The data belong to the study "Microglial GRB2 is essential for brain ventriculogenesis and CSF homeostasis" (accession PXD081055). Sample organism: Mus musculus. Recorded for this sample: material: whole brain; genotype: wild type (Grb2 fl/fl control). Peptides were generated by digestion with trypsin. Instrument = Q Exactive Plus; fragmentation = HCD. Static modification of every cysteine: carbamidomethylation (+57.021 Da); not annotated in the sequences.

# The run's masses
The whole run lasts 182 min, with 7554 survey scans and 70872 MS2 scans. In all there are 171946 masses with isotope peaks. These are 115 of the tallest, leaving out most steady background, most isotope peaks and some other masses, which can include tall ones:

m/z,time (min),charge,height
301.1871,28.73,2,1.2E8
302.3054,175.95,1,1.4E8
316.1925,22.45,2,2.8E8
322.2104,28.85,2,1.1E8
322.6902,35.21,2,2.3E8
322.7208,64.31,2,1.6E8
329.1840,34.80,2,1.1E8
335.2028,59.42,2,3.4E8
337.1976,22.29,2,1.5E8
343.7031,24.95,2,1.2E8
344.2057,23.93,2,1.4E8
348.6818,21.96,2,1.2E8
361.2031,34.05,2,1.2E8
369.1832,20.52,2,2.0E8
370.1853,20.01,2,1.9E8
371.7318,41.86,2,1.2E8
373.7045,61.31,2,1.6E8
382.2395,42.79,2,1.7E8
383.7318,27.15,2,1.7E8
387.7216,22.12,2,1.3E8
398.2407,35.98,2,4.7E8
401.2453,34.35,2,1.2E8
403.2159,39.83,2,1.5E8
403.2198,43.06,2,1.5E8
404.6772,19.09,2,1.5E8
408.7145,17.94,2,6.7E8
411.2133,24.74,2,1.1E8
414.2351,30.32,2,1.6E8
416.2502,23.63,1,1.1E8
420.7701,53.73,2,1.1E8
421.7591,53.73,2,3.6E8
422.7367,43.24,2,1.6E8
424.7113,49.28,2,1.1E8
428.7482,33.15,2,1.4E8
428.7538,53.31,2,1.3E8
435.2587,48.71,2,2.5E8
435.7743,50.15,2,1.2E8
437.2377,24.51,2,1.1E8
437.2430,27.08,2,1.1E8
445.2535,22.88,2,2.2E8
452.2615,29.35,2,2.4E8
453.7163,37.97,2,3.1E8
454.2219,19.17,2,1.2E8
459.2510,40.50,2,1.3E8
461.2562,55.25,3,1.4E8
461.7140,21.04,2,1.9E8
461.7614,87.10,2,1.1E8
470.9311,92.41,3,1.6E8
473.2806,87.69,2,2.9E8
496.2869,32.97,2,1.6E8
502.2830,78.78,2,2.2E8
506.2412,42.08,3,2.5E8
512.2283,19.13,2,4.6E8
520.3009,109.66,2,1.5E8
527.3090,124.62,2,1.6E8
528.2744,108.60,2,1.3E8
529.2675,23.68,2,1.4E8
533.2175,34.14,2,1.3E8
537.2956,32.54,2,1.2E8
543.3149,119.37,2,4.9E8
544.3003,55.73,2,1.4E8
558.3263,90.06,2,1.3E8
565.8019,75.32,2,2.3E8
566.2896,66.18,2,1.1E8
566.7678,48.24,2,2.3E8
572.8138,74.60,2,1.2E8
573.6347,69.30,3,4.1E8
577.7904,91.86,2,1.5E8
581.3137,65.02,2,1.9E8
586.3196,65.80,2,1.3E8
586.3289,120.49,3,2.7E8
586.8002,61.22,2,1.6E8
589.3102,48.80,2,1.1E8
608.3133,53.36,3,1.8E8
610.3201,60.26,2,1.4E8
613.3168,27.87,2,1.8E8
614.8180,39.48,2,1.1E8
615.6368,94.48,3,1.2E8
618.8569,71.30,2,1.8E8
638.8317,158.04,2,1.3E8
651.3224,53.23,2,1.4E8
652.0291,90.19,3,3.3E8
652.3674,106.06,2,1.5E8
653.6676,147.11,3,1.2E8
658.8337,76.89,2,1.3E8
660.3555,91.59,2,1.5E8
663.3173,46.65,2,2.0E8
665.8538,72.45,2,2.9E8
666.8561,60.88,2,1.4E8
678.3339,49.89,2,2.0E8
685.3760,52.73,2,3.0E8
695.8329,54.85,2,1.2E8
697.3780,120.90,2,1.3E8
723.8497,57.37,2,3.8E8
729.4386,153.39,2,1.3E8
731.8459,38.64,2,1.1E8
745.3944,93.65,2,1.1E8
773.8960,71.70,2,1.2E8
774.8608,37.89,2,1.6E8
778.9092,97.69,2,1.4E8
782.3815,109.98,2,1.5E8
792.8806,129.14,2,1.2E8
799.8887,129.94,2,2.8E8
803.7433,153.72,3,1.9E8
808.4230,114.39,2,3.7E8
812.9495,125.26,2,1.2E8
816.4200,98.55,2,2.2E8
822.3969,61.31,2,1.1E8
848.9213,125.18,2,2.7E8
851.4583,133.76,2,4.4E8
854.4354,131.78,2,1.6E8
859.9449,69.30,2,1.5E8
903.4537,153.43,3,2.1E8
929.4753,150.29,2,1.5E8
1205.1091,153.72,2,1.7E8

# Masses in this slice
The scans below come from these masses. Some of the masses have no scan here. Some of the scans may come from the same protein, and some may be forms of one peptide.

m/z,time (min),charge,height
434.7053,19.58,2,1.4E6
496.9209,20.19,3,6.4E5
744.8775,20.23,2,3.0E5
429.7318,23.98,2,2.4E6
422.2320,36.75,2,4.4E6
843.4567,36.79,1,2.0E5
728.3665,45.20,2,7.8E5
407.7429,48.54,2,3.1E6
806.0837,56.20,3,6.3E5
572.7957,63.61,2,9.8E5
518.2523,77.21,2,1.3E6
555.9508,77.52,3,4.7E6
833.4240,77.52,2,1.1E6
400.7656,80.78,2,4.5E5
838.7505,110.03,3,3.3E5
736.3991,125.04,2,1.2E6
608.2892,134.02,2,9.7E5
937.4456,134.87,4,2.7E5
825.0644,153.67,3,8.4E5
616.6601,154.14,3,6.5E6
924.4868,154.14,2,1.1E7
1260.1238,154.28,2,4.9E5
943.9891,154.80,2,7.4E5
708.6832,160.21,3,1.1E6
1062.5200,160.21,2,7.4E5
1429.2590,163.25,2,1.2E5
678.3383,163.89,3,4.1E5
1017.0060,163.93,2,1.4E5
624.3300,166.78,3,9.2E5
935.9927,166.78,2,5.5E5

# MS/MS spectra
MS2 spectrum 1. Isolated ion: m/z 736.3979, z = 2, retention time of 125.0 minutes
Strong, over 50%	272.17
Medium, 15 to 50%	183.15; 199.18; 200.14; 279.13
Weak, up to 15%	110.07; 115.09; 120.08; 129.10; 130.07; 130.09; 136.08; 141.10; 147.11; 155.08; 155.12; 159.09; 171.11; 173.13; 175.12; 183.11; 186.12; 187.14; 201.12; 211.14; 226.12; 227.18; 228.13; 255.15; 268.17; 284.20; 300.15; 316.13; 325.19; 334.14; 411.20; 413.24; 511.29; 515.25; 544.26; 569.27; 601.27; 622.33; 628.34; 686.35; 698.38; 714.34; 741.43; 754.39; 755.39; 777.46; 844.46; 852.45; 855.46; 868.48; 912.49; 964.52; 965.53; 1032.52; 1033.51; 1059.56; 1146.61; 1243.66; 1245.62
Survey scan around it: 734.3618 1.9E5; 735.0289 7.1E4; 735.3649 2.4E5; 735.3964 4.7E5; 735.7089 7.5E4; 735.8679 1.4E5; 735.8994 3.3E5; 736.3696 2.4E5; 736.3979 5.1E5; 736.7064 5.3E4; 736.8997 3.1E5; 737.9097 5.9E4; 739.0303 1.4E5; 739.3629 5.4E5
Sequence: ILGEFGNLIAGDPR - 0.99
From: AP-2 complex subunit alpha-2 (Ap2a2, P17427) (or a close relative)
Marked peaks: [(175.12, "y1+"), (272.17, "y2+"), (515.25, "y5+"), (628.34, "y6+"), (741.43, "y7+"), (855.46, "y8+"), (912.49, "y9+"), (1059.56, "y10+"), (1245.62, "y12+"), (227.18, "b2+"), (284.20, "b3+"), (413.24, "b4+"), (844.46, "b8+"), (255.15, "y2-NH3+"), (714.34, "b7-NH3+"), (199.18, "a2+"), (171.11, "int LG"), (200.14, "int NL-CO"), (228.13, "int NL"), (300.15, "int LGE"), (316.13, "int GEF-H2O"), (334.14, "int GEF"), (120.08, "F immonium")]

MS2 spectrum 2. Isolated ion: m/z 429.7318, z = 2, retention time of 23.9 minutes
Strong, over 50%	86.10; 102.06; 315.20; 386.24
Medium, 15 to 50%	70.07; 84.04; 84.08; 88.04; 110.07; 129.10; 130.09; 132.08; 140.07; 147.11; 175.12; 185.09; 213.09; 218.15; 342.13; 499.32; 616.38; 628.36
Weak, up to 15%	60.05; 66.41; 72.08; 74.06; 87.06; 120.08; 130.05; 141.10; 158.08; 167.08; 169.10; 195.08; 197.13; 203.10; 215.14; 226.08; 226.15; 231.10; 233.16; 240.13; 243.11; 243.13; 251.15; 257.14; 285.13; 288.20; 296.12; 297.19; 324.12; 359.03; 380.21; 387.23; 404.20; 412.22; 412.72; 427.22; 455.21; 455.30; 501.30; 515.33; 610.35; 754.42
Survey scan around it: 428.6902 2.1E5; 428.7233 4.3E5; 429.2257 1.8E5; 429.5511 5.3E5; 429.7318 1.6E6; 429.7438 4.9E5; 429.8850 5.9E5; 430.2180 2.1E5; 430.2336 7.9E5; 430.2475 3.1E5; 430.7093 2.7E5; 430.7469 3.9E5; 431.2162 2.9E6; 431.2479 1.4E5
Sequence: ETELAPAK - 0.99
From: Microtubule-associated protein 4 (Map4, P27546)
Marked peaks: [(147.11, "y1+"), (218.15, "y2+"), (315.20, "y3+"), (386.24, "y4+"), (499.32, "y5+"), (628.36, "y6+"), (231.10, "b2+"), (129.10, "y1-H2O+"), (130.09, "y1-NH3+"), (297.19, "y3-H2O+"), (610.35, "y6-H2O+"), (213.09, "b2-H2O+"), (342.13, "b3-H2O+"), (455.21, "b4-H2O+"), (102.06, "a1+"), (203.10, "a2+"), (141.10, "int AP-CO"), (169.10, "int AP"), (215.14, "int EL-CO"), (240.13, "int APA"), (243.13, "int EL"), (70.07, "P immonium"), (74.06, "T immonium"), (84.04, "E-H2O immonium"), (84.08, "K-NH3 immonium"), (86.10, "L/I immonium")]

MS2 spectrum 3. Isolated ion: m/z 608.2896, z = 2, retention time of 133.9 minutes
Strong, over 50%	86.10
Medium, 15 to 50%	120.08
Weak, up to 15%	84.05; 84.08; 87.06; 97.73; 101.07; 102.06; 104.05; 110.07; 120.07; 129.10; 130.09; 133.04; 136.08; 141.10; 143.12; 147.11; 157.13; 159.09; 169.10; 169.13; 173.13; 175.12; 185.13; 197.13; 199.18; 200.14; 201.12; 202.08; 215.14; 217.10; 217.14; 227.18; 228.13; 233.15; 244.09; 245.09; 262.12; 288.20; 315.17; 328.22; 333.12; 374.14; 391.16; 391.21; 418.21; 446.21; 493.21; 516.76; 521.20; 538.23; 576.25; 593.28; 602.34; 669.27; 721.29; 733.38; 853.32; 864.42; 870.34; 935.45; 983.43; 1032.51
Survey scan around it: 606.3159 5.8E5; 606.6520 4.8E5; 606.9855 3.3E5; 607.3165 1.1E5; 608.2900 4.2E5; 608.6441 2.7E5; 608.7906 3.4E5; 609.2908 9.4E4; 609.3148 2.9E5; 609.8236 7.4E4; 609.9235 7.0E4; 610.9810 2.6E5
Sequence: FNEFMSNILT - 0.99
From: Phosphatidylinositol 5-phosphate 4-kinase type-2 beta (Pip4k2b, Q80XI4)
Marked peaks: [(120.07, "y1+"), (233.15, "y2+"), (262.12, "b2+"), (391.16, "b3+"), (538.23, "b4+"), (669.27, "b5+"), (870.34, "b7+"), (983.43, "b8+"), (102.06, "y1-H2O+"), (215.14, "y2-H2O+"), (328.22, "y3-H2O+"), (245.09, "b2-NH3+"), (374.14, "b3-NH3+"), (521.20, "b4-NH3+"), (853.32, "b7-NH3+"), (199.18, "int IL-CO"), (200.14, "int NI-CO"), (202.08, "int SN"), (227.18, "int IL"), (228.13, "int NI"), (244.09, "int NE"), (315.17, "int SNI"), (333.12, "int MSN"), (446.21, "int MSNI"), (84.05, "E-H2O immonium"), (86.10, "L/I immonium"), (87.06, "N immonium"), (104.05, "M immonium"), (120.08, "F immonium")]
Looks chimeric with: ALPAMMQWIR [z=2] - y1+ 175.12, b2+ 185.13, y2+ 288.20, y4+ 602.34, y5+ 733.38, y6+ 864.42, y7+ 935.45, y8+ 1032.51

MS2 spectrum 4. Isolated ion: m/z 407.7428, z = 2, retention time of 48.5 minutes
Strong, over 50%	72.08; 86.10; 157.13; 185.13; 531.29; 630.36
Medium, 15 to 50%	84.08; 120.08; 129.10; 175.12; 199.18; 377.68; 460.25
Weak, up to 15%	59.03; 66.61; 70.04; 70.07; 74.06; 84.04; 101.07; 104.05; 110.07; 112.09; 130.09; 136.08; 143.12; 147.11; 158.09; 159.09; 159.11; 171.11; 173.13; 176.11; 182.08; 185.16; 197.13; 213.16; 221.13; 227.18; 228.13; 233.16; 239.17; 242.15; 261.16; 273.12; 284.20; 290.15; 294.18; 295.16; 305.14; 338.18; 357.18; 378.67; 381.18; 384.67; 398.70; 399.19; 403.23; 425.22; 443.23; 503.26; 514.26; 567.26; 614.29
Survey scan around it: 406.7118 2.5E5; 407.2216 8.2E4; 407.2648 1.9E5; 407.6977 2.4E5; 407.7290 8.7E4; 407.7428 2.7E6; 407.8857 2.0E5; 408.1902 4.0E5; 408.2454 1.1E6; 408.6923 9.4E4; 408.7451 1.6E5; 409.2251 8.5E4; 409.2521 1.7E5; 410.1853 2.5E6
Sequence: ALVQQQK - 0.35
From: Uncharacterized protein (2810032G03Rik, Q8CDR9), if the peptide is right
Marked peaks: [(147.11, "y1+"), (403.23, "y3+"), (531.29, "y4+"), (630.36, "y5+"), (185.13, "b2+"), (284.20, "b3+"), (129.10, "y1-H2O+"), (130.09, "y1-NH3+"), (514.26, "y4-NH3+"), (157.13, "a2+"), (185.16, "int LV-CO"), (213.16, "int LV"), (228.13, "int VQ"), (72.08, "V immonium"), (84.04, "Q-NH3 immonium"), (84.08, "K-NH3 immonium"), (86.10, "L/I immonium"), (101.07, "Q immonium")]

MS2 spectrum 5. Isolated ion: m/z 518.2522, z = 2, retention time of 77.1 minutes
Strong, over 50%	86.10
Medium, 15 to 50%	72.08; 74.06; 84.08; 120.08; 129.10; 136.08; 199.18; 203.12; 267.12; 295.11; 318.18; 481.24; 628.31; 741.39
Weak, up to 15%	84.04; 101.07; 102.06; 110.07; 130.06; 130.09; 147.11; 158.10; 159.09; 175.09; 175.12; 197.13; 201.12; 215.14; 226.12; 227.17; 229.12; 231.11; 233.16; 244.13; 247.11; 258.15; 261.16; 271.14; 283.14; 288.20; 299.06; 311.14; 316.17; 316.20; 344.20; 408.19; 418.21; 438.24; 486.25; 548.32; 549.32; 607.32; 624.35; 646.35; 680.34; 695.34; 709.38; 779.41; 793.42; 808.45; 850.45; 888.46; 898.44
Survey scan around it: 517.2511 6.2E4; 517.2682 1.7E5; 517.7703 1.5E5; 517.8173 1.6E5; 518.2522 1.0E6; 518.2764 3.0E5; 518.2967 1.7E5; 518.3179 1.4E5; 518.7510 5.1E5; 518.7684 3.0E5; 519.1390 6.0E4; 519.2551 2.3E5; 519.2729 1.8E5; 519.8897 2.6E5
Sequence: M(ox)FIFYGNK - 0.55; or MYLFYGNK - 0.40
From: AP-2 complex subunit alpha-2 (Ap2a2, P17427), if the peptide is right
Marked peaks for the first candidate: [(147.11, "y1+"), (261.16, "y2+"), (318.18, "y3+"), (481.24, "y4+"), (628.31, "y5+"), (741.39, "y6+"), (888.46, "y7+"), (295.11, "b2+"), (408.19, "b3+"), (129.10, "y1-H2O+"), (130.09, "y1-NH3+"), (244.13, "y2-NH3+"), (231.11, "b2-CH4SO+"), (344.20, "b3-CH4SO+"), (267.12, "a2+"), (486.25, "prec-CH4SO++"), (283.14, "int FY-CO"), (311.14, "int FY"), (84.08, "K-NH3 immonium"), (86.10, "L/I immonium"), (120.08, "F immonium"), (136.08, "Y immonium")]

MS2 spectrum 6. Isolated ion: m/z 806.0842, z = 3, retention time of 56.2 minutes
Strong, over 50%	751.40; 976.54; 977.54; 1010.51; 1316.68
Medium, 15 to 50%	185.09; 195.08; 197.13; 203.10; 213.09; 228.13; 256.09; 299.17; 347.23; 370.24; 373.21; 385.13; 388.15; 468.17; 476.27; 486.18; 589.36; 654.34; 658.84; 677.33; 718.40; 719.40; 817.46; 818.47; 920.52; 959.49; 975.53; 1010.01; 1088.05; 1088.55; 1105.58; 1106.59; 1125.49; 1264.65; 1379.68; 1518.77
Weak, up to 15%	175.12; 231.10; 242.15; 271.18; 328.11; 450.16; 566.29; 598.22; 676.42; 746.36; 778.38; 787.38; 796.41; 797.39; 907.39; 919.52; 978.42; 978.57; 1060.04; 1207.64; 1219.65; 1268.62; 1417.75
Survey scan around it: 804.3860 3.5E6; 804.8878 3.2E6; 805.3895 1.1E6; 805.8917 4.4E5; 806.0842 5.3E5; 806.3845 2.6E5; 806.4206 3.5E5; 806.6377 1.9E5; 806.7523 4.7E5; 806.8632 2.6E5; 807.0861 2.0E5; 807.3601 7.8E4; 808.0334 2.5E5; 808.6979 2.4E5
Sequence: AAVGVTGNDITTPPNKEPPPSPEK - 0.90
From: Microtubule-associated protein 4 (Map4, P27546)
Marked peaks: [(373.21, "y3+"), (654.34, "y6+"), (751.40, "y7+"), (1219.65, "y11+"), (1316.68, "y12+"), (658.84, "y12++"), (1417.75, "y13+"), (1518.77, "y14+"), (959.49, "y18++"), (1010.01, "y19++"), (1088.05, "y21++"), (242.15, "b3+"), (299.17, "b4+"), (271.18, "a4+"), (228.13, "int AVG"), (388.15, "int TGND"), (566.29, "int PPNKE"), (1010.51, "y19++ M+1"), (1088.55, "y21++ M+1")]

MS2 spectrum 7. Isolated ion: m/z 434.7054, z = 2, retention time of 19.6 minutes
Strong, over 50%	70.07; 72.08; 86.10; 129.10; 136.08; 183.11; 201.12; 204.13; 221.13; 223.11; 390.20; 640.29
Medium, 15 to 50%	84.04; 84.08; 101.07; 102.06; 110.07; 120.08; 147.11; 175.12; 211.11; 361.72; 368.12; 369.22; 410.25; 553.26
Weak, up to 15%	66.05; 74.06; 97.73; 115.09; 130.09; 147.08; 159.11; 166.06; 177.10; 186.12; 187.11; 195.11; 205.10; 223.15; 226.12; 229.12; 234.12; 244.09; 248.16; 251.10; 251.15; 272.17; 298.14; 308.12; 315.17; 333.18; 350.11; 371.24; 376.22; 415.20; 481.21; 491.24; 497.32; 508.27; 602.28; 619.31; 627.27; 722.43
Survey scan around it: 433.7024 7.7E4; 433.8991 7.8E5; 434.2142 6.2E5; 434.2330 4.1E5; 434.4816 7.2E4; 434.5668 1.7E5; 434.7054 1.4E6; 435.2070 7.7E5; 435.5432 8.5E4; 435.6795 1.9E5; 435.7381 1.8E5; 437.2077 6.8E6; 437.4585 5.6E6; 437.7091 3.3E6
Sequence: EVSYGEGK - 0.99
From: Ras-related protein Rap-2b (Rap2b, P61226)
Marked peaks: [(147.11, "y1+"), (204.13, "y2+"), (333.18, "y3+"), (390.20, "y4+"), (553.26, "y5+"), (640.29, "y6+"), (229.12, "b2+"), (129.10, "y1-H2O+"), (130.09, "y1-NH3+"), (186.12, "y2-H2O+"), (187.11, "y2-NH3+"), (315.17, "y3-H2O+"), (211.11, "b2-H2O+"), (298.14, "b3-H2O+"), (102.06, "a1+"), (201.12, "a2+"), (244.09, "int GEG"), (308.12, "int SYG"), (72.08, "V immonium"), (84.04, "E-H2O immonium"), (84.08, "K-NH3 immonium"), (136.08, "Y immonium")]

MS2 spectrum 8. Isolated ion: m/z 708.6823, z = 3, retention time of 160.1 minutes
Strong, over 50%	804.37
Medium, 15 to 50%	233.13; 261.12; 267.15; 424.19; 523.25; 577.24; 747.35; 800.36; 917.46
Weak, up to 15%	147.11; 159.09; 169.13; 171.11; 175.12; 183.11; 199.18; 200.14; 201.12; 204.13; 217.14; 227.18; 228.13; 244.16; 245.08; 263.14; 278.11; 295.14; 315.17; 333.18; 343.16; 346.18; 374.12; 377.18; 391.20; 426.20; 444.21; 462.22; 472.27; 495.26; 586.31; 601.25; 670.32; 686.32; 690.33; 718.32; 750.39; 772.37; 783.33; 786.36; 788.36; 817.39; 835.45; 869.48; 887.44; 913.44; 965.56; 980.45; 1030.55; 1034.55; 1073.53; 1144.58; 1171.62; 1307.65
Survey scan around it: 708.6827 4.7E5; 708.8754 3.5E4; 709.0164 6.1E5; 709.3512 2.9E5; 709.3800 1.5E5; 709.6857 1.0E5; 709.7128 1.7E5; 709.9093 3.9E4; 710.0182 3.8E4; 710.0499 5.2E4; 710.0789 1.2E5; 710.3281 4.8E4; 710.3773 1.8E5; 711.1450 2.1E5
Sequence: FFPYYVYNIIGGLDEEGK - 0.99
From: Proteasome subunit beta type-1 (Psmb1, O09061)
Marked peaks: [(147.11, "y1+"), (204.13, "y2+"), (333.18, "y3+"), (462.22, "y4+"), (577.24, "y5+"), (690.33, "y6+"), (747.35, "y7+"), (804.37, "y8+"), (917.46, "y9+"), (1030.55, "y10+"), (1144.58, "y11+"), (1307.65, "y12+"), (295.14, "b2+"), (718.32, "b5+"), (817.39, "b6+"), (980.45, "b7+"), (315.17, "y3-H2O+"), (444.21, "y4-H2O+"), (786.36, "y8-H2O+"), (267.15, "a2+"), (171.11, "int IG"), (199.18, "int II-CO"), (200.14, "int NI-CO"), (227.18, "int II"), (228.13, "int NI"), (233.13, "int PY-CO"), (245.08, "int DE"), (261.12, "int PY"), (263.14, "int YV"), (278.11, "int YN"), (343.16, "int GGLD"), (374.12, "int DEE"), (377.18, "int VYN"), (391.20, "int YNI"), (424.19, "int PYY"), (523.25, "int PYYV"), (686.32, "int PYYVY"), (800.36, "int PYYVYN")]

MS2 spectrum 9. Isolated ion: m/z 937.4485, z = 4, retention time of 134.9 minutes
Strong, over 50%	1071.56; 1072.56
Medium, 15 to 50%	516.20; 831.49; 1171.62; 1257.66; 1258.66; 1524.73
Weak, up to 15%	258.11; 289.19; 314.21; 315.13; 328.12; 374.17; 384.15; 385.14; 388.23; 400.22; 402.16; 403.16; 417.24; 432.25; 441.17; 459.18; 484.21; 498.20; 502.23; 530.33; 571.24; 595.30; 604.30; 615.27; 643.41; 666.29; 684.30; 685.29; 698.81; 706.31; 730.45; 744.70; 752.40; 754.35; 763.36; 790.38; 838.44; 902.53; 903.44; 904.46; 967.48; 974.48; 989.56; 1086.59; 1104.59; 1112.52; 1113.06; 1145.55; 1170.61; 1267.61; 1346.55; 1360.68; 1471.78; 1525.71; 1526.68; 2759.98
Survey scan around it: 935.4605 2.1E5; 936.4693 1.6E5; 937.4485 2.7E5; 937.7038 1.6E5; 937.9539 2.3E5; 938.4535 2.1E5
Sequence: ASQLSTHLPTCAEGAPIGSGSSDSSMLDSATSLIQAAK - 0.90
From: Catenin alpha-2 (Ctnna2, Q61301)
Marked peaks: [(289.19, "y3+"), (417.24, "y4+"), (530.33, "y5+"), (643.41, "y6+"), (730.45, "y7+"), (831.49, "y8+"), (902.53, "y9+"), (989.56, "y10+"), (1104.59, "y11+"), (400.22, "b4+"), (838.44, "b8+"), (1267.61, "b12+"), (1524.73, "b15+"), (1086.59, "y11-H2O+"), (754.35, "b15-NH3++")]

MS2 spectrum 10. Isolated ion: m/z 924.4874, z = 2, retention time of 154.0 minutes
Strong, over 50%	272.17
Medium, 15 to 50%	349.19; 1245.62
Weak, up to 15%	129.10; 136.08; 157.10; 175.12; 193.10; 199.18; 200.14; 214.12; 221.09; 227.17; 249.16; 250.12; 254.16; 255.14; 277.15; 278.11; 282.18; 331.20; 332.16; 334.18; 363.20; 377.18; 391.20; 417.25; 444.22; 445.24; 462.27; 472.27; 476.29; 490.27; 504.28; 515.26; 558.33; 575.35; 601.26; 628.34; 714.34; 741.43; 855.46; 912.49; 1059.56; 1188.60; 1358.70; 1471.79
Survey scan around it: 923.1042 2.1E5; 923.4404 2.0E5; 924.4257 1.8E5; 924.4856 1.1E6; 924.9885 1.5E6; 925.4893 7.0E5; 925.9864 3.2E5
Compared with scan 1, this peptide measures about 376.18 Da heavier. The peaks in common include that scan's y2+, y5+, y6+, y7+, y8+, y9+, y10+ and y12+.
Sequence: VGGYILGEFGNLIAGDPR - 0.99
From: AP-2 complex subunit alpha-2 (Ap2a2, P17427) (or a close relative)
Marked peaks: [(175.12, "y1+"), (272.17, "y2+"), (444.22, "y4+"), (515.26, "y5+"), (628.34, "y6+"), (741.43, "y7+"), (855.46, "y8+"), (912.49, "y9+"), (1059.56, "y10+"), (1188.60, "y11+"), (1245.62, "y12+"), (1358.70, "y13+"), (1471.79, "y14+"), (157.10, "b2+"), (214.12, "b3+"), (377.18, "b4+"), (490.27, "b5+"), (254.16, "y2-H2O+"), (255.14, "y2-NH3+"), (129.10, "a2+"), (349.19, "a4+"), (462.27, "a5+"), (193.10, "int GY-CO"), (199.18, "int IL-CO"), (221.09, "int GY"), (227.17, "int IL"), (249.16, "int YI-CO"), (277.15, "int YI"), (278.11, "int GGY"), (334.18, "int GYI"), (391.20, "int GGYI"), (136.08, "Y immonium")]

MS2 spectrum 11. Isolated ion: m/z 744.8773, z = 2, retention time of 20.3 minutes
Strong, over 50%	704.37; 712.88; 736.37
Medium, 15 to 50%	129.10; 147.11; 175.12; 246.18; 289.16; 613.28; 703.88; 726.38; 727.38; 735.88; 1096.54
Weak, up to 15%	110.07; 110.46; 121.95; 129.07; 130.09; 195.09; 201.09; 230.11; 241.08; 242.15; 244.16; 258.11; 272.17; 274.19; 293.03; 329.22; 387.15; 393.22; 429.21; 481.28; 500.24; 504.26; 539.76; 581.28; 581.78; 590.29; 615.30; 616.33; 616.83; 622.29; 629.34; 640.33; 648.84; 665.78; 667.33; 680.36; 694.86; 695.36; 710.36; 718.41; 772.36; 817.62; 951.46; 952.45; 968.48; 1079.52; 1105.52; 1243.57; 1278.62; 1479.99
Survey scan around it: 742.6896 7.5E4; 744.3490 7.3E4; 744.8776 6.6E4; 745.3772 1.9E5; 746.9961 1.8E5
Sequence: QEETQRPVQM(ox)VK - 0.99
From: EH domain-containing protein 3 (Ehd3, Q9QXY6)
Marked peaks: [(147.11, "y1+"), (246.18, "y2+"), (393.22, "y3+"), (616.33, "y10++"), (258.11, "b2+"), (387.15, "b3+"), (772.36, "b6+"), (968.48, "b8+"), (1096.54, "b9+"), (1243.57, "b10+"), (622.29, "b10++"), (129.10, "y1-H2O+"), (130.09, "y1-NH3+"), (329.22, "y3-CH4SO+"), (241.08, "b2-NH3+"), (951.46, "b8-NH3+"), (1079.52, "b9-NH3+"), (539.76, "b9-H2O++"), (613.28, "b10-H2O++"), (230.11, "a2+"), (712.88, "prec-CH4SO++"), (735.88, "prec-H2O++"), (736.37, "prec-NH3++")]

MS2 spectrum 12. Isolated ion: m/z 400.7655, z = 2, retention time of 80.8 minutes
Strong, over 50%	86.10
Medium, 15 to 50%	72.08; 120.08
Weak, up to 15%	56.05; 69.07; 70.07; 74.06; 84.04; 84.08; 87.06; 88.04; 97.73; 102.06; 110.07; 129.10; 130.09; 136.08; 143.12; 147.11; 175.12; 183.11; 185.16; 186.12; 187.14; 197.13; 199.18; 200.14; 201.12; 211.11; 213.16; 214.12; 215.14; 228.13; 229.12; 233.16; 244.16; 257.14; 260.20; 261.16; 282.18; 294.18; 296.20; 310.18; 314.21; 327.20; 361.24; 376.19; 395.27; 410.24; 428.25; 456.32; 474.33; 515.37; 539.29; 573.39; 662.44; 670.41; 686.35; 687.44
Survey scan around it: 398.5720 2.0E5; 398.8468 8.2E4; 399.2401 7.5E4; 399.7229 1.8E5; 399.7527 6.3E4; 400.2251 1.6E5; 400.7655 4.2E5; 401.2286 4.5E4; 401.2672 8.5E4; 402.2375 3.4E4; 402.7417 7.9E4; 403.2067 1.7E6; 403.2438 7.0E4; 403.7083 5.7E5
Sequence: LNVLTLK - 0.99
From: PTB-containing, cubilin and LRP1-interacting protein (Pid1, Q3UBG2)
Marked peaks: [(147.11, "y1+"), (260.20, "y2+"), (361.24, "y3+"), (474.33, "y4+"), (573.39, "y5+"), (687.44, "y6+"), (228.13, "b2+"), (327.20, "b3+"), (129.10, "y1-H2O+"), (130.09, "y1-NH3+"), (456.32, "y4-H2O+"), (670.41, "y6-NH3+"), (211.11, "b2-NH3+"), (310.18, "b3-NH3+"), (200.14, "a2+"), (185.16, "int VL-CO"), (186.12, "int NV-CO"), (187.14, "int LT-CO"), (197.13, "int LT-H2O"), (213.16, "int VL"), (214.12, "int NV"), (215.14, "int LT"), (296.20, "int VLT-H2O"), (314.21, "int VLT"), (428.25, "int NVLT"), (72.08, "V immonium"), (74.06, "T immonium"), (84.08, "K-NH3 immonium"), (86.10, "L/I immonium"), (87.06, "N immonium")]

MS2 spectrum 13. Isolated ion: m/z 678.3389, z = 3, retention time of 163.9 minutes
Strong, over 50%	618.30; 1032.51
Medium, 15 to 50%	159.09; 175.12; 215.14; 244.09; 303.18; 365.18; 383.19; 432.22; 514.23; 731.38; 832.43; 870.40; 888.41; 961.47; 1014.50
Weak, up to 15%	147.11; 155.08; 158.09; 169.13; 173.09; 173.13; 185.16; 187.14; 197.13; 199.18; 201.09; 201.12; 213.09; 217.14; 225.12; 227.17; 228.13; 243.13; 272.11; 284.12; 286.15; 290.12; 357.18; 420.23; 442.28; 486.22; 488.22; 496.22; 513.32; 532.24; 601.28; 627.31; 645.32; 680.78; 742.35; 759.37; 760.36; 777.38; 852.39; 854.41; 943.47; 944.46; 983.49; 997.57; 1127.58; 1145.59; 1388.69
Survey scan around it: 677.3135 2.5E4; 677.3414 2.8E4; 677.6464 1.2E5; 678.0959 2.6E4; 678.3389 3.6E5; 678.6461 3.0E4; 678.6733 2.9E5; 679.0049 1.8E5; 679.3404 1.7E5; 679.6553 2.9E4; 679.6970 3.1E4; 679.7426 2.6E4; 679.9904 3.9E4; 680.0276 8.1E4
Sequence: EIGTMIDQIAETLWEQR - 0.99
From: a variant or close relative of Atlastin-2 (Atl2, Q6PA06)
Marked peaks: [(175.12, "y1+"), (303.18, "y2+"), (432.22, "y3+"), (618.30, "y4+"), (731.38, "y5+"), (832.43, "y6+"), (961.47, "y7+"), (1032.51, "y8+"), (1145.59, "y9+"), (243.13, "b2+"), (532.24, "b5+"), (645.32, "b6+"), (888.41, "b8+"), (158.09, "y1-NH3+"), (286.15, "y2-NH3+"), (943.47, "y7-H2O+"), (1014.50, "y8-H2O+"), (1127.58, "y9-H2O+"), (225.12, "b2-H2O+"), (383.19, "b4-H2O+"), (514.23, "b5-H2O+"), (627.31, "b6-H2O+"), (870.40, "b8-H2O+"), (983.49, "b9-H2O+"), (215.14, "a2+"), (173.09, "int AE-CO"), (201.09, "int AE"), (244.09, "int DQ"), (272.11, "int GTM-H2O"), (290.12, "int GTM"), (357.18, "int IDQ"), (159.09, "W immonium")]

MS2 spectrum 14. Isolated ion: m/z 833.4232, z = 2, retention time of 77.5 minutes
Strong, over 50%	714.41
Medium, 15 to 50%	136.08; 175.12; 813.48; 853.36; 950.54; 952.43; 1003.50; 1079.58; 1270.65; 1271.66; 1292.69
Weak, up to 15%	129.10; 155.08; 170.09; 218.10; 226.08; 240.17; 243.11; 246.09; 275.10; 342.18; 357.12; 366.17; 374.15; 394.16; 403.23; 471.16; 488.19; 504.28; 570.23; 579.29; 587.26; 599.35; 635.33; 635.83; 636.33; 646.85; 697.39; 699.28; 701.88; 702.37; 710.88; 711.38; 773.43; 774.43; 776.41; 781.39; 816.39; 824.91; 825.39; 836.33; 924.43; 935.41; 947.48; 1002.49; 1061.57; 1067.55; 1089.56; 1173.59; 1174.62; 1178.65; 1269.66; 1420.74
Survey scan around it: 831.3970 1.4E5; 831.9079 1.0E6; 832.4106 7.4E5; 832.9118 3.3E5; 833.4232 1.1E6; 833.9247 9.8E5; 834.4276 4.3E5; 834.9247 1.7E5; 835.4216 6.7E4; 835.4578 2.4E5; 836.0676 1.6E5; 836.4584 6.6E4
Sequence: NMQNVEHVPLTLDR - 0.99
From: Proteasome subunit beta type-1 (Psmb1, O09061)
Marked peaks: [(175.12, "y1+"), (403.23, "y3+"), (504.28, "y4+"), (714.41, "y6+"), (813.48, "y7+"), (950.54, "y8+"), (1079.58, "y9+"), (1178.65, "y10+"), (1292.69, "y11+"), (646.85, "y11++"), (1420.74, "y12+"), (710.88, "y12++"), (246.09, "b2+"), (374.15, "b3+"), (488.19, "b4+"), (587.26, "b5+"), (853.36, "b7+"), (952.43, "b8+"), (599.35, "y5-H2O+"), (697.39, "y6-NH3+"), (1061.57, "y9-H2O+"), (701.88, "y12-H2O++"), (702.37, "y12-NH3++"), (357.12, "b3-NH3+"), (471.16, "b4-NH3+"), (570.23, "b5-NH3+"), (699.28, "b6-NH3+"), (836.33, "b7-NH3+"), (218.10, "a2+"), (924.43, "a8+"), (824.91, "prec-NH3++"), (243.11, "int QN"), (342.18, "int QNV"), (366.17, "int VEH")]

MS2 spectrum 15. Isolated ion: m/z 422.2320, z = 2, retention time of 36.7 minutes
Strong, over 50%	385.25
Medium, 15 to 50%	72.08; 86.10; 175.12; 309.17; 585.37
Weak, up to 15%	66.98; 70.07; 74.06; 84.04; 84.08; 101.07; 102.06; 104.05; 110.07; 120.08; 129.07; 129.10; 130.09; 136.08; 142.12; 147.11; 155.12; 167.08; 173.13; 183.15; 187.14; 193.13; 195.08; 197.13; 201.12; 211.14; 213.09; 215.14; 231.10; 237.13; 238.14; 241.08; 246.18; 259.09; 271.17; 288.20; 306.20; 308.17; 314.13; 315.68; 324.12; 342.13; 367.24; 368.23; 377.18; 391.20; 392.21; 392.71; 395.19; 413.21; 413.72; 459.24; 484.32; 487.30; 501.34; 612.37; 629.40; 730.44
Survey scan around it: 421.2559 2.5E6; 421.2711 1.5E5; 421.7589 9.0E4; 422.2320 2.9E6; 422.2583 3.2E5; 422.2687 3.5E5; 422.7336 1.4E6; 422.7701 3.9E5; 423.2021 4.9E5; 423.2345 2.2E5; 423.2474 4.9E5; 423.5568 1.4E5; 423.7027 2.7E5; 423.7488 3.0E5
Sequence: EETVPLR - 0.99
From: Proteasome subunit beta type-1 (Psmb1, O09061)
Marked peaks: [(175.12, "y1+"), (288.20, "y2+"), (385.25, "y3+"), (484.32, "y4+"), (585.37, "y5+"), (259.09, "b2+"), (271.17, "y2-NH3+"), (367.24, "y3-H2O+"), (368.23, "y3-NH3+"), (241.08, "b2-H2O+"), (342.13, "b3-H2O+"), (102.06, "a1+"), (231.10, "a2+"), (413.72, "prec-NH3++"), (173.13, "int TV-CO"), (183.15, "int PL-CO"), (197.13, "int VP"), (201.12, "int TV"), (211.14, "int PL"), (70.07, "P immonium"), (72.08, "V immonium"), (74.06, "T immonium"), (84.04, "E-H2O immonium"), (86.10, "L/I immonium")]

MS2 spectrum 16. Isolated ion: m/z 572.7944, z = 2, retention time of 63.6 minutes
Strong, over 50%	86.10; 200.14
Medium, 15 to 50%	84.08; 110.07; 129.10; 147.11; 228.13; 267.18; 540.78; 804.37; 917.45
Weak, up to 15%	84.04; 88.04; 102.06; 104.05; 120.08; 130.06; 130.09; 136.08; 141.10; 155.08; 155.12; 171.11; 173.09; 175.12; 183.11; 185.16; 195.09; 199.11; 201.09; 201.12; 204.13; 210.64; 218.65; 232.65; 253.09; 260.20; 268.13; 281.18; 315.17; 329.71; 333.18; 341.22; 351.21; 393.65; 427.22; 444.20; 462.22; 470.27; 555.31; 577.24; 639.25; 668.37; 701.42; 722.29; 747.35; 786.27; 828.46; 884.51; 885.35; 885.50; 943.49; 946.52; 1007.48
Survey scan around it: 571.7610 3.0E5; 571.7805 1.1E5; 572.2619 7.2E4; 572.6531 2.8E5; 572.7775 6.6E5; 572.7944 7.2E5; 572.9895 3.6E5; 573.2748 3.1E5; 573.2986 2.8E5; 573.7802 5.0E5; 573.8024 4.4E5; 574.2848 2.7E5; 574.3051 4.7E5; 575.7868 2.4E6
Relative to scan 8, this peptide measures about 979.45 Da lighter. Shared peaks include scan 8's y1+, y2+, y3+, y4+, y5+, y7+, y8+ and y9+.
Sequence: NIIGGLDEEGK - 0.99
From: Proteasome subunit beta type-1 (Psmb1, O09061)
Marked peaks: [(147.11, "y1+"), (204.13, "y2+"), (333.18, "y3+"), (462.22, "y4+"), (577.24, "y5+"), (747.35, "y7+"), (804.37, "y8+"), (917.45, "y9+"), (228.13, "b2+"), (341.22, "b3+"), (129.10, "y1-H2O+"), (130.09, "y1-NH3+"), (315.17, "y3-H2O+"), (444.20, "y4-H2O+"), (200.14, "a2+"), (171.11, "int IG"), (84.04, "E-H2O immonium"), (84.08, "K-NH3 immonium"), (86.10, "L/I immonium"), (88.04, "D immonium"), (102.06, "E immonium")]

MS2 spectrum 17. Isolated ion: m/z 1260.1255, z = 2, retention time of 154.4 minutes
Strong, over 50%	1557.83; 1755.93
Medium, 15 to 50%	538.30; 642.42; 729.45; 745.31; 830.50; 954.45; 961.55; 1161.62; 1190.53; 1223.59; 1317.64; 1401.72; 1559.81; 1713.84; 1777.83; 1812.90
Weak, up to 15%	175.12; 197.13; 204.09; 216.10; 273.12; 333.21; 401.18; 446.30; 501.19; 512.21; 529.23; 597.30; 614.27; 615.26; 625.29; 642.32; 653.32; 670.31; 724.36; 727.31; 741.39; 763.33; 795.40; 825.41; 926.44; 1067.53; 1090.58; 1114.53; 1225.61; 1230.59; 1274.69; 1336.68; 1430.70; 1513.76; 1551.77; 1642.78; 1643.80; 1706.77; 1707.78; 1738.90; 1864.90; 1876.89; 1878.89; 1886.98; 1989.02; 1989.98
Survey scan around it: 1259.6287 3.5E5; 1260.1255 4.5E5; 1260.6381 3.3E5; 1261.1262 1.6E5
Sequence: SNAQQIVAEM(ox)LSYLETADYSIR isolated at M+1 - 0.90
From: AP-2 complex subunit alpha-2 (Ap2a2, P17427)
Marked peaks: [(175.12, "y1+"), (538.30, "y4+"), (653.32, "y5+"), (724.36, "y6+"), (825.41, "y7+"), (954.45, "y8+"), (1067.53, "y9+"), (1230.59, "y10+"), (1317.64, "y11+"), (1430.70, "y12+"), (1706.77, "y14+"), (1777.83, "y15+"), (1876.89, "y16+"), (1989.98, "y17+"), (273.12, "b3+"), (401.18, "b4+"), (529.23, "b5+"), (642.32, "b6+"), (741.39, "b7+"), (1513.76, "y13-CH4SO+"), (1713.84, "y15-CH4SO+"), (1812.90, "y16-CH4SO+"), (1114.53, "y19-H2O++"), (512.21, "b5-NH3+"), (625.29, "b6-NH3+"), (795.40, "b8-NH3+"), (1707.78, "y14+ M+1")]

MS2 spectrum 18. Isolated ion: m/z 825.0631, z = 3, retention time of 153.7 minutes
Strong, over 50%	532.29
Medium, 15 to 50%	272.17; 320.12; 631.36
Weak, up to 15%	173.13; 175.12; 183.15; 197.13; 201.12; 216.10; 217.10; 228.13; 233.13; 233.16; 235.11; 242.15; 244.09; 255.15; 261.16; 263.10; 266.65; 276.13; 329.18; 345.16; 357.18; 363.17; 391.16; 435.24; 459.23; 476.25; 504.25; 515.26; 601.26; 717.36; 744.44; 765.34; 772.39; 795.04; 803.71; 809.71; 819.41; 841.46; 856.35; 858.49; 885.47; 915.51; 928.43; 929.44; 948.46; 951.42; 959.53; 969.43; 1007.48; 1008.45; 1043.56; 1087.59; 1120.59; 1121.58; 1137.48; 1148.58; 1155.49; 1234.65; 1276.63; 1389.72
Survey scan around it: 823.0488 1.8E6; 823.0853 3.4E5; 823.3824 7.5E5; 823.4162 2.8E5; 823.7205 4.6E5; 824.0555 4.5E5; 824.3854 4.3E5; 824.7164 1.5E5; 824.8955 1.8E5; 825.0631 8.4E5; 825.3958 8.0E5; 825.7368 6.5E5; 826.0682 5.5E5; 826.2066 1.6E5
Sequence: unknown

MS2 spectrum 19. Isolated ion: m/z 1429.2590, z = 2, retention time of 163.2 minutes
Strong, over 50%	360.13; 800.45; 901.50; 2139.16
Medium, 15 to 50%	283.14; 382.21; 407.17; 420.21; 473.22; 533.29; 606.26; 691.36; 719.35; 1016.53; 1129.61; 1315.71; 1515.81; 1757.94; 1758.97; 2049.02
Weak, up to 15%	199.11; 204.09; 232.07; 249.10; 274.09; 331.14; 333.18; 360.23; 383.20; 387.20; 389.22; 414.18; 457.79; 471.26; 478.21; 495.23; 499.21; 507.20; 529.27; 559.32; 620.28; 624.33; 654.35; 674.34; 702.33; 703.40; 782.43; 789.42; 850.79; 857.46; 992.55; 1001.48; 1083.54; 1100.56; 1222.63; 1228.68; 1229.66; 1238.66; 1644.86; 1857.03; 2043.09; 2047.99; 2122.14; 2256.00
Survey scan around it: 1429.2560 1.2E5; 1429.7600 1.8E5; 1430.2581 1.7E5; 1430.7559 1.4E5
Sequence: FVCAQLPNAVLESISVIDTPGILSGEK - 0.99
From: EH domain-containing protein 3 (Ehd3, Q9QXY6)
Marked peaks: [(333.18, "y3+"), (420.21, "y4+"), (533.29, "y5+"), (703.40, "y7+"), (800.45, "y8+"), (901.50, "y9+"), (1016.53, "y10+"), (1129.61, "y11+"), (1228.68, "y12+"), (1315.71, "y13+"), (1515.81, "y15+"), (1644.86, "y16+"), (1757.94, "y17+"), (1857.03, "y18+"), (2139.16, "y21+"), (407.17, "b3+"), (478.21, "b4+"), (606.26, "b5+"), (719.35, "b6+"), (1001.48, "b9+"), (1100.56, "b10+"), (782.43, "y8-H2O+"), (2122.14, "y21-NH3+"), (702.33, "b6-NH3+"), (691.36, "a6+"), (199.11, "int TP"), (232.07, "int CA"), (283.14, "int PNA"), (331.14, "int VCA"), (360.13, "int CAQ"), (382.21, "int PNAV"), (473.22, "int CAQL"), (624.33, "int PNAVLE")]

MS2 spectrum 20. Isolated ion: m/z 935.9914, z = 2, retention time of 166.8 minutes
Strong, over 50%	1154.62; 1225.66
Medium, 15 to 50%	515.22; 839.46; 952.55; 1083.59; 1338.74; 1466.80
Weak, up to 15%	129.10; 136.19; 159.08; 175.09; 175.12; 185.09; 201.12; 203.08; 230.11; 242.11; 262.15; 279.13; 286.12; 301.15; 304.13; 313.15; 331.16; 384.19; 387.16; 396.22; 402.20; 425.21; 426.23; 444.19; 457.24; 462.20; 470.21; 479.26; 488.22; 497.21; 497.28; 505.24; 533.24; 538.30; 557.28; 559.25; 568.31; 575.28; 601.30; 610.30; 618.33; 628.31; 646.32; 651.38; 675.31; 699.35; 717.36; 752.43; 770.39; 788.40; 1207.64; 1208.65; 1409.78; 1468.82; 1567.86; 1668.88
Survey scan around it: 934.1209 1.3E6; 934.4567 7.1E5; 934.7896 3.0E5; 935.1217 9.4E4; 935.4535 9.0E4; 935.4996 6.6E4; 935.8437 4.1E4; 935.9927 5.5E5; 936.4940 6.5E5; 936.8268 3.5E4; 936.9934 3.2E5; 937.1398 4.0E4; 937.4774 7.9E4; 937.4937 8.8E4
Sequence: AMTTGAIAAMLSTILYSR - 0.99
From: Proteasome subunit beta type-1 (Psmb1, O09061)
Marked peaks: [(175.12, "y1+"), (262.15, "y2+"), (425.21, "y3+"), (538.30, "y4+"), (651.38, "y5+"), (752.43, "y6+"), (839.46, "y7+"), (952.55, "y8+"), (1083.59, "y9+"), (1154.62, "y10+"), (1225.66, "y11+"), (1338.74, "y12+"), (1409.78, "y13+"), (1466.80, "y14+"), (1567.86, "y15+"), (203.08, "b2+"), (304.13, "b3+"), (462.20, "b5+"), (533.24, "b6+"), (646.32, "b7+"), (717.36, "b8+"), (788.40, "b9+"), (286.12, "b3-H2O+"), (387.16, "b4-H2O+"), (444.19, "b5-H2O+"), (515.22, "b6-H2O+"), (628.31, "b7-H2O+"), (699.35, "b8-H2O+"), (770.39, "b9-H2O+"), (175.09, "a2+"), (505.24, "a6+"), (618.33, "a7+"), (159.08, "int TG"), (201.12, "int LS"), (230.11, "int TGA"), (331.16, "int TTGA")]

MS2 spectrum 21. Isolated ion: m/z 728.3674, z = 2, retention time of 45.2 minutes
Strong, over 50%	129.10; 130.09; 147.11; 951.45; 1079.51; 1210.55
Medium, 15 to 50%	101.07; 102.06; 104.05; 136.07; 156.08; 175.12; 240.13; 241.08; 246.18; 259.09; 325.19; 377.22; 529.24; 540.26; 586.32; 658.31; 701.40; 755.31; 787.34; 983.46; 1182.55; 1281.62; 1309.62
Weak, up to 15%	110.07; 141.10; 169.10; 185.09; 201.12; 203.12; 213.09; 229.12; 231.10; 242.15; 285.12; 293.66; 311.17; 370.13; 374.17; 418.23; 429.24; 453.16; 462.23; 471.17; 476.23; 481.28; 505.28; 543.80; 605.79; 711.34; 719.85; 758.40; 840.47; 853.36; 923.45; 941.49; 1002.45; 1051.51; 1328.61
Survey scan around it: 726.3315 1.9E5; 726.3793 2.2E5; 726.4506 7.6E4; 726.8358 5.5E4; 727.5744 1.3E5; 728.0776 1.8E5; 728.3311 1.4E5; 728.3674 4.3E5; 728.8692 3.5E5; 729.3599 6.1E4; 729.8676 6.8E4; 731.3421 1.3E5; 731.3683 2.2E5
Relative to scan 11, this peptide measures about 33.02 Da lighter. The peaks in common include scan 11's y1+ and y2+. Moved by the same mass, divided by the ion's charge: scan 11's b10+ to 1210.55, b10++ to 605.79.
Sequence: (pyro)-QEETQRPVQMVK - 0.99
From: EH domain-containing protein 3 (Ehd3, Q9QXY6)
Marked peaks: [(147.11, "y1+"), (246.18, "y2+"), (377.22, "y3+"), (505.28, "y4+"), (701.40, "y6+"), (543.80, "y9++"), (241.08, "b2+"), (370.13, "b3+"), (471.17, "b4+"), (951.45, "b8+"), (476.23, "b8++"), (1079.51, "b9+"), (540.26, "b9++"), (1210.55, "b10+"), (605.79, "b10++"), (1309.62, "b11+"), (129.10, "y1-H2O+"), (130.09, "y1-NH3+"), (840.47, "y7-NH3+"), (453.16, "b4-H2O+"), (213.09, "a2+"), (1051.51, "a9+"), (1182.55, "a10+"), (1281.62, "a11+"), (719.85, "prec-NH3++"), (231.10, "int ET"), (259.09, "int EE"), (325.19, "int PVQ"), (481.28, "int QRPV"), (101.07, "Q immonium"), (102.06, "E immonium"), (104.05, "M immonium")]

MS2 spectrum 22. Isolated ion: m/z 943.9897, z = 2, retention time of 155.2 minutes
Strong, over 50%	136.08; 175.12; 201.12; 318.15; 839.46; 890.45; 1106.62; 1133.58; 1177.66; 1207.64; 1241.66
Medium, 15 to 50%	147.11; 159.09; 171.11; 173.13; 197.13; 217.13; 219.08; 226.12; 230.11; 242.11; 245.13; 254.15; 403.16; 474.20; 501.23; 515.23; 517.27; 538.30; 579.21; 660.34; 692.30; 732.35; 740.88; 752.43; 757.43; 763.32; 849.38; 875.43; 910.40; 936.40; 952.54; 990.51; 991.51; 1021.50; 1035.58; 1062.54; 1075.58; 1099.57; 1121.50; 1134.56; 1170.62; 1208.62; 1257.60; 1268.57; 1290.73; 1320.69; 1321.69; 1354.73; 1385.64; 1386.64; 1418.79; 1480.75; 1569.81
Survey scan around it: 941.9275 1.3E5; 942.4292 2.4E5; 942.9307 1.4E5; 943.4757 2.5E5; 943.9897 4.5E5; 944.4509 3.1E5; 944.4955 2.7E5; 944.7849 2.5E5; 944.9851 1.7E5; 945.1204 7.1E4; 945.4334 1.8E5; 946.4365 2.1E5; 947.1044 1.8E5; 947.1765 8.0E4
Relative to scan 20, this peptide measures about 16.00 Da heavier. The peaks in common include scan 20's y1+, y4+, y6+, y7+ and y8+. Moved by the same mass: that scan's y9+ to 1099.57, y10+ to 1170.62, y11+ to 1241.66, y12+ to 1354.73.
Sequence: AMTTGAIAAM(ox)LSTILYSR - 0.99
From: Proteasome subunit beta type-1 (Psmb1, O09061)
Marked peaks: [(175.12, "y1+"), (538.30, "y4+"), (752.43, "y6+"), (839.46, "y7+"), (952.54, "y8+"), (1099.57, "y9+"), (1170.62, "y10+"), (1241.66, "y11+"), (1354.73, "y12+"), (1035.58, "y9-CH4SO+"), (1106.62, "y10-CH4SO+"), (1290.73, "y12-CH4SO+"), (1418.79, "y14-CH4SO+"), (515.23, "b6-H2O+"), (136.08, "Y immonium")]

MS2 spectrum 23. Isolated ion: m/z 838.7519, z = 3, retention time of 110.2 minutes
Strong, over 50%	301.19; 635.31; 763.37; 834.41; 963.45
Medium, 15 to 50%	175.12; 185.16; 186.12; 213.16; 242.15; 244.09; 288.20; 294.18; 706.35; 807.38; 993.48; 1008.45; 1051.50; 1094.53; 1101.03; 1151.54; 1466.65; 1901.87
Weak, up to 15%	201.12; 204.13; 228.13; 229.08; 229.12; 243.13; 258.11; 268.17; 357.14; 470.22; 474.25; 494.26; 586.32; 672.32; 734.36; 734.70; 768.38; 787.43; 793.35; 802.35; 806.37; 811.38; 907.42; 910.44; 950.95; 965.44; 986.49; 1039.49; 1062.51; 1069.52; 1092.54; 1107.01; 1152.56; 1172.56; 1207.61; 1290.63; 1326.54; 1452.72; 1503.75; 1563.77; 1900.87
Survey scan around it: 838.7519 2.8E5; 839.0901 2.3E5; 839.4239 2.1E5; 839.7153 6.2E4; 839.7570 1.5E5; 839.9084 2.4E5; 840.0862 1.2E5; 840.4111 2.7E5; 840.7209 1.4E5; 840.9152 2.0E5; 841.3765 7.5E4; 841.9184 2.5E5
Sequence: ATLQEVVGLHSDMAVEAGAPYAER - 0.90
From: a variant or close relative of Immunoglobulin superfamily member 8 (Igsf8, Q8R366)
Marked peaks: [(175.12, "y1+"), (635.31, "y5+"), (706.35, "y6+"), (763.37, "y7+"), (834.41, "y8+"), (963.45, "y9+"), (1062.51, "y10+"), (1466.65, "y14+"), (802.35, "y15++"), (986.49, "y19++"), (1452.72, "b14+"), (793.35, "y15-H2O++"), (268.17, "b3-H2O+"), (258.11, "int EAG")]

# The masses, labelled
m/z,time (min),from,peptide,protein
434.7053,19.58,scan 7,EVSYGEGK,Rap2b
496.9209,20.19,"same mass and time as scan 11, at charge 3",QEETQRPVQM(ox)VK,Ehd3
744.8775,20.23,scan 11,QEETQRPVQM(ox)VK,Ehd3
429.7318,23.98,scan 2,ETELAPAK,Map4
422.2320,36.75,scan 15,EETVPLR,Psmb1
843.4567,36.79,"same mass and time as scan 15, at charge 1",EETVPLR,Psmb1
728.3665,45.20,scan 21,(pyro)-QEETQRPVQMVK,Ehd3
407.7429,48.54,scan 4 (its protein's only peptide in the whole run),ALVQQQK (only a guess),"Uncharacterized protein (Q8CDR9), if the peptide is right (rests on one peptide)"
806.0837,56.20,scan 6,AAVGVTGNDITTPPNKEPPPSPEK,Map4
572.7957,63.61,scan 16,NIIGGLDEEGK,Psmb1
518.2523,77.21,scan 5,M(ox)FIFYGNK (uncertain),"Ap2a2, if the peptide is right"
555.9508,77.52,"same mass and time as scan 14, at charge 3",NMQNVEHVPLTLDR,Psmb1
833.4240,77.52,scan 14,NMQNVEHVPLTLDR,Psmb1
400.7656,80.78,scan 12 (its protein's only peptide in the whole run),LNVLTLK,Pid1 (rests on one peptide)
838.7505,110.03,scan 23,ATLQEVVGLHSDMAVEAGAPYAER,a variant or close relative of Igsf8
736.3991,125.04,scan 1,ILGEFGNLIAGDPR,Ap2a2 (or a close relative)
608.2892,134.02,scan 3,FNEFMSNILT,Pip4k2b
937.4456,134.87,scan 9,ASQLSTHLPTCAEGAPIGSGSSDSSMLDSATSLIQAAK,Ctnna2
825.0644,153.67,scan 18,no label,-
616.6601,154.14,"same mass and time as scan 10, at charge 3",VGGYILGEFGNLIAGDPR,Ap2a2 (or a close relative)
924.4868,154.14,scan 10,VGGYILGEFGNLIAGDPR,Ap2a2 (or a close relative)
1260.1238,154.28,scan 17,SNAQQIVAEM(ox)LSYLETADYSIR isolated at M+1,Ap2a2
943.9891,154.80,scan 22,AMTTGAIAAM(ox)LSTILYSR,Psmb1
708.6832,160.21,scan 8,FFPYYVYNIIGGLDEEGK,Psmb1
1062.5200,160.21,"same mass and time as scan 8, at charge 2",FFPYYVYNIIGGLDEEGK,Psmb1
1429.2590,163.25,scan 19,FVCAQLPNAVLESISVIDTPGILSGEK,Ehd3
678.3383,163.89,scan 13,EIGTMIDQIAETLWEQR,a variant or close relative of Atl2
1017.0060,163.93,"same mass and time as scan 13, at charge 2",EIGTMIDQIAETLWEQR,a variant or close relative of Atl2
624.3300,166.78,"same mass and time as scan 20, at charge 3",AMTTGAIAAMLSTILYSR,Psmb1
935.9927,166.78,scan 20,AMTTGAIAAMLSTILYSR,Psmb1

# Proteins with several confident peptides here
- Scans 1, 10 and 17: 3 peptides of AP-2 complex subunit alpha-2 (Ap2a2, P17427). These scans cover residues 399-420 and 498-515 of its 938 residues. 2 of the peptides could also come from a close relative. Scan 5 may belong here too.
- Scans 2 and 6: 2 peptides of Microtubule-associated protein 4 (Map4, P27546). These scans cover residues 370-377 and 647-670 of its 1125 residues.
- Scans 8, 14, 15, 16, 20 and 22: 5 peptides of Proteasome subunit beta type-1 (Psmb1, O09061). These scans cover residues 109-126, 128-145, 184-197 and 232-238 of its 240 residues.
- Scans 11, 19 and 21: 2 peptides of EH domain-containing protein 3 (Ehd3, Q9QXY6). These scans cover residues 136-162 and 399-410 of its 535 residues.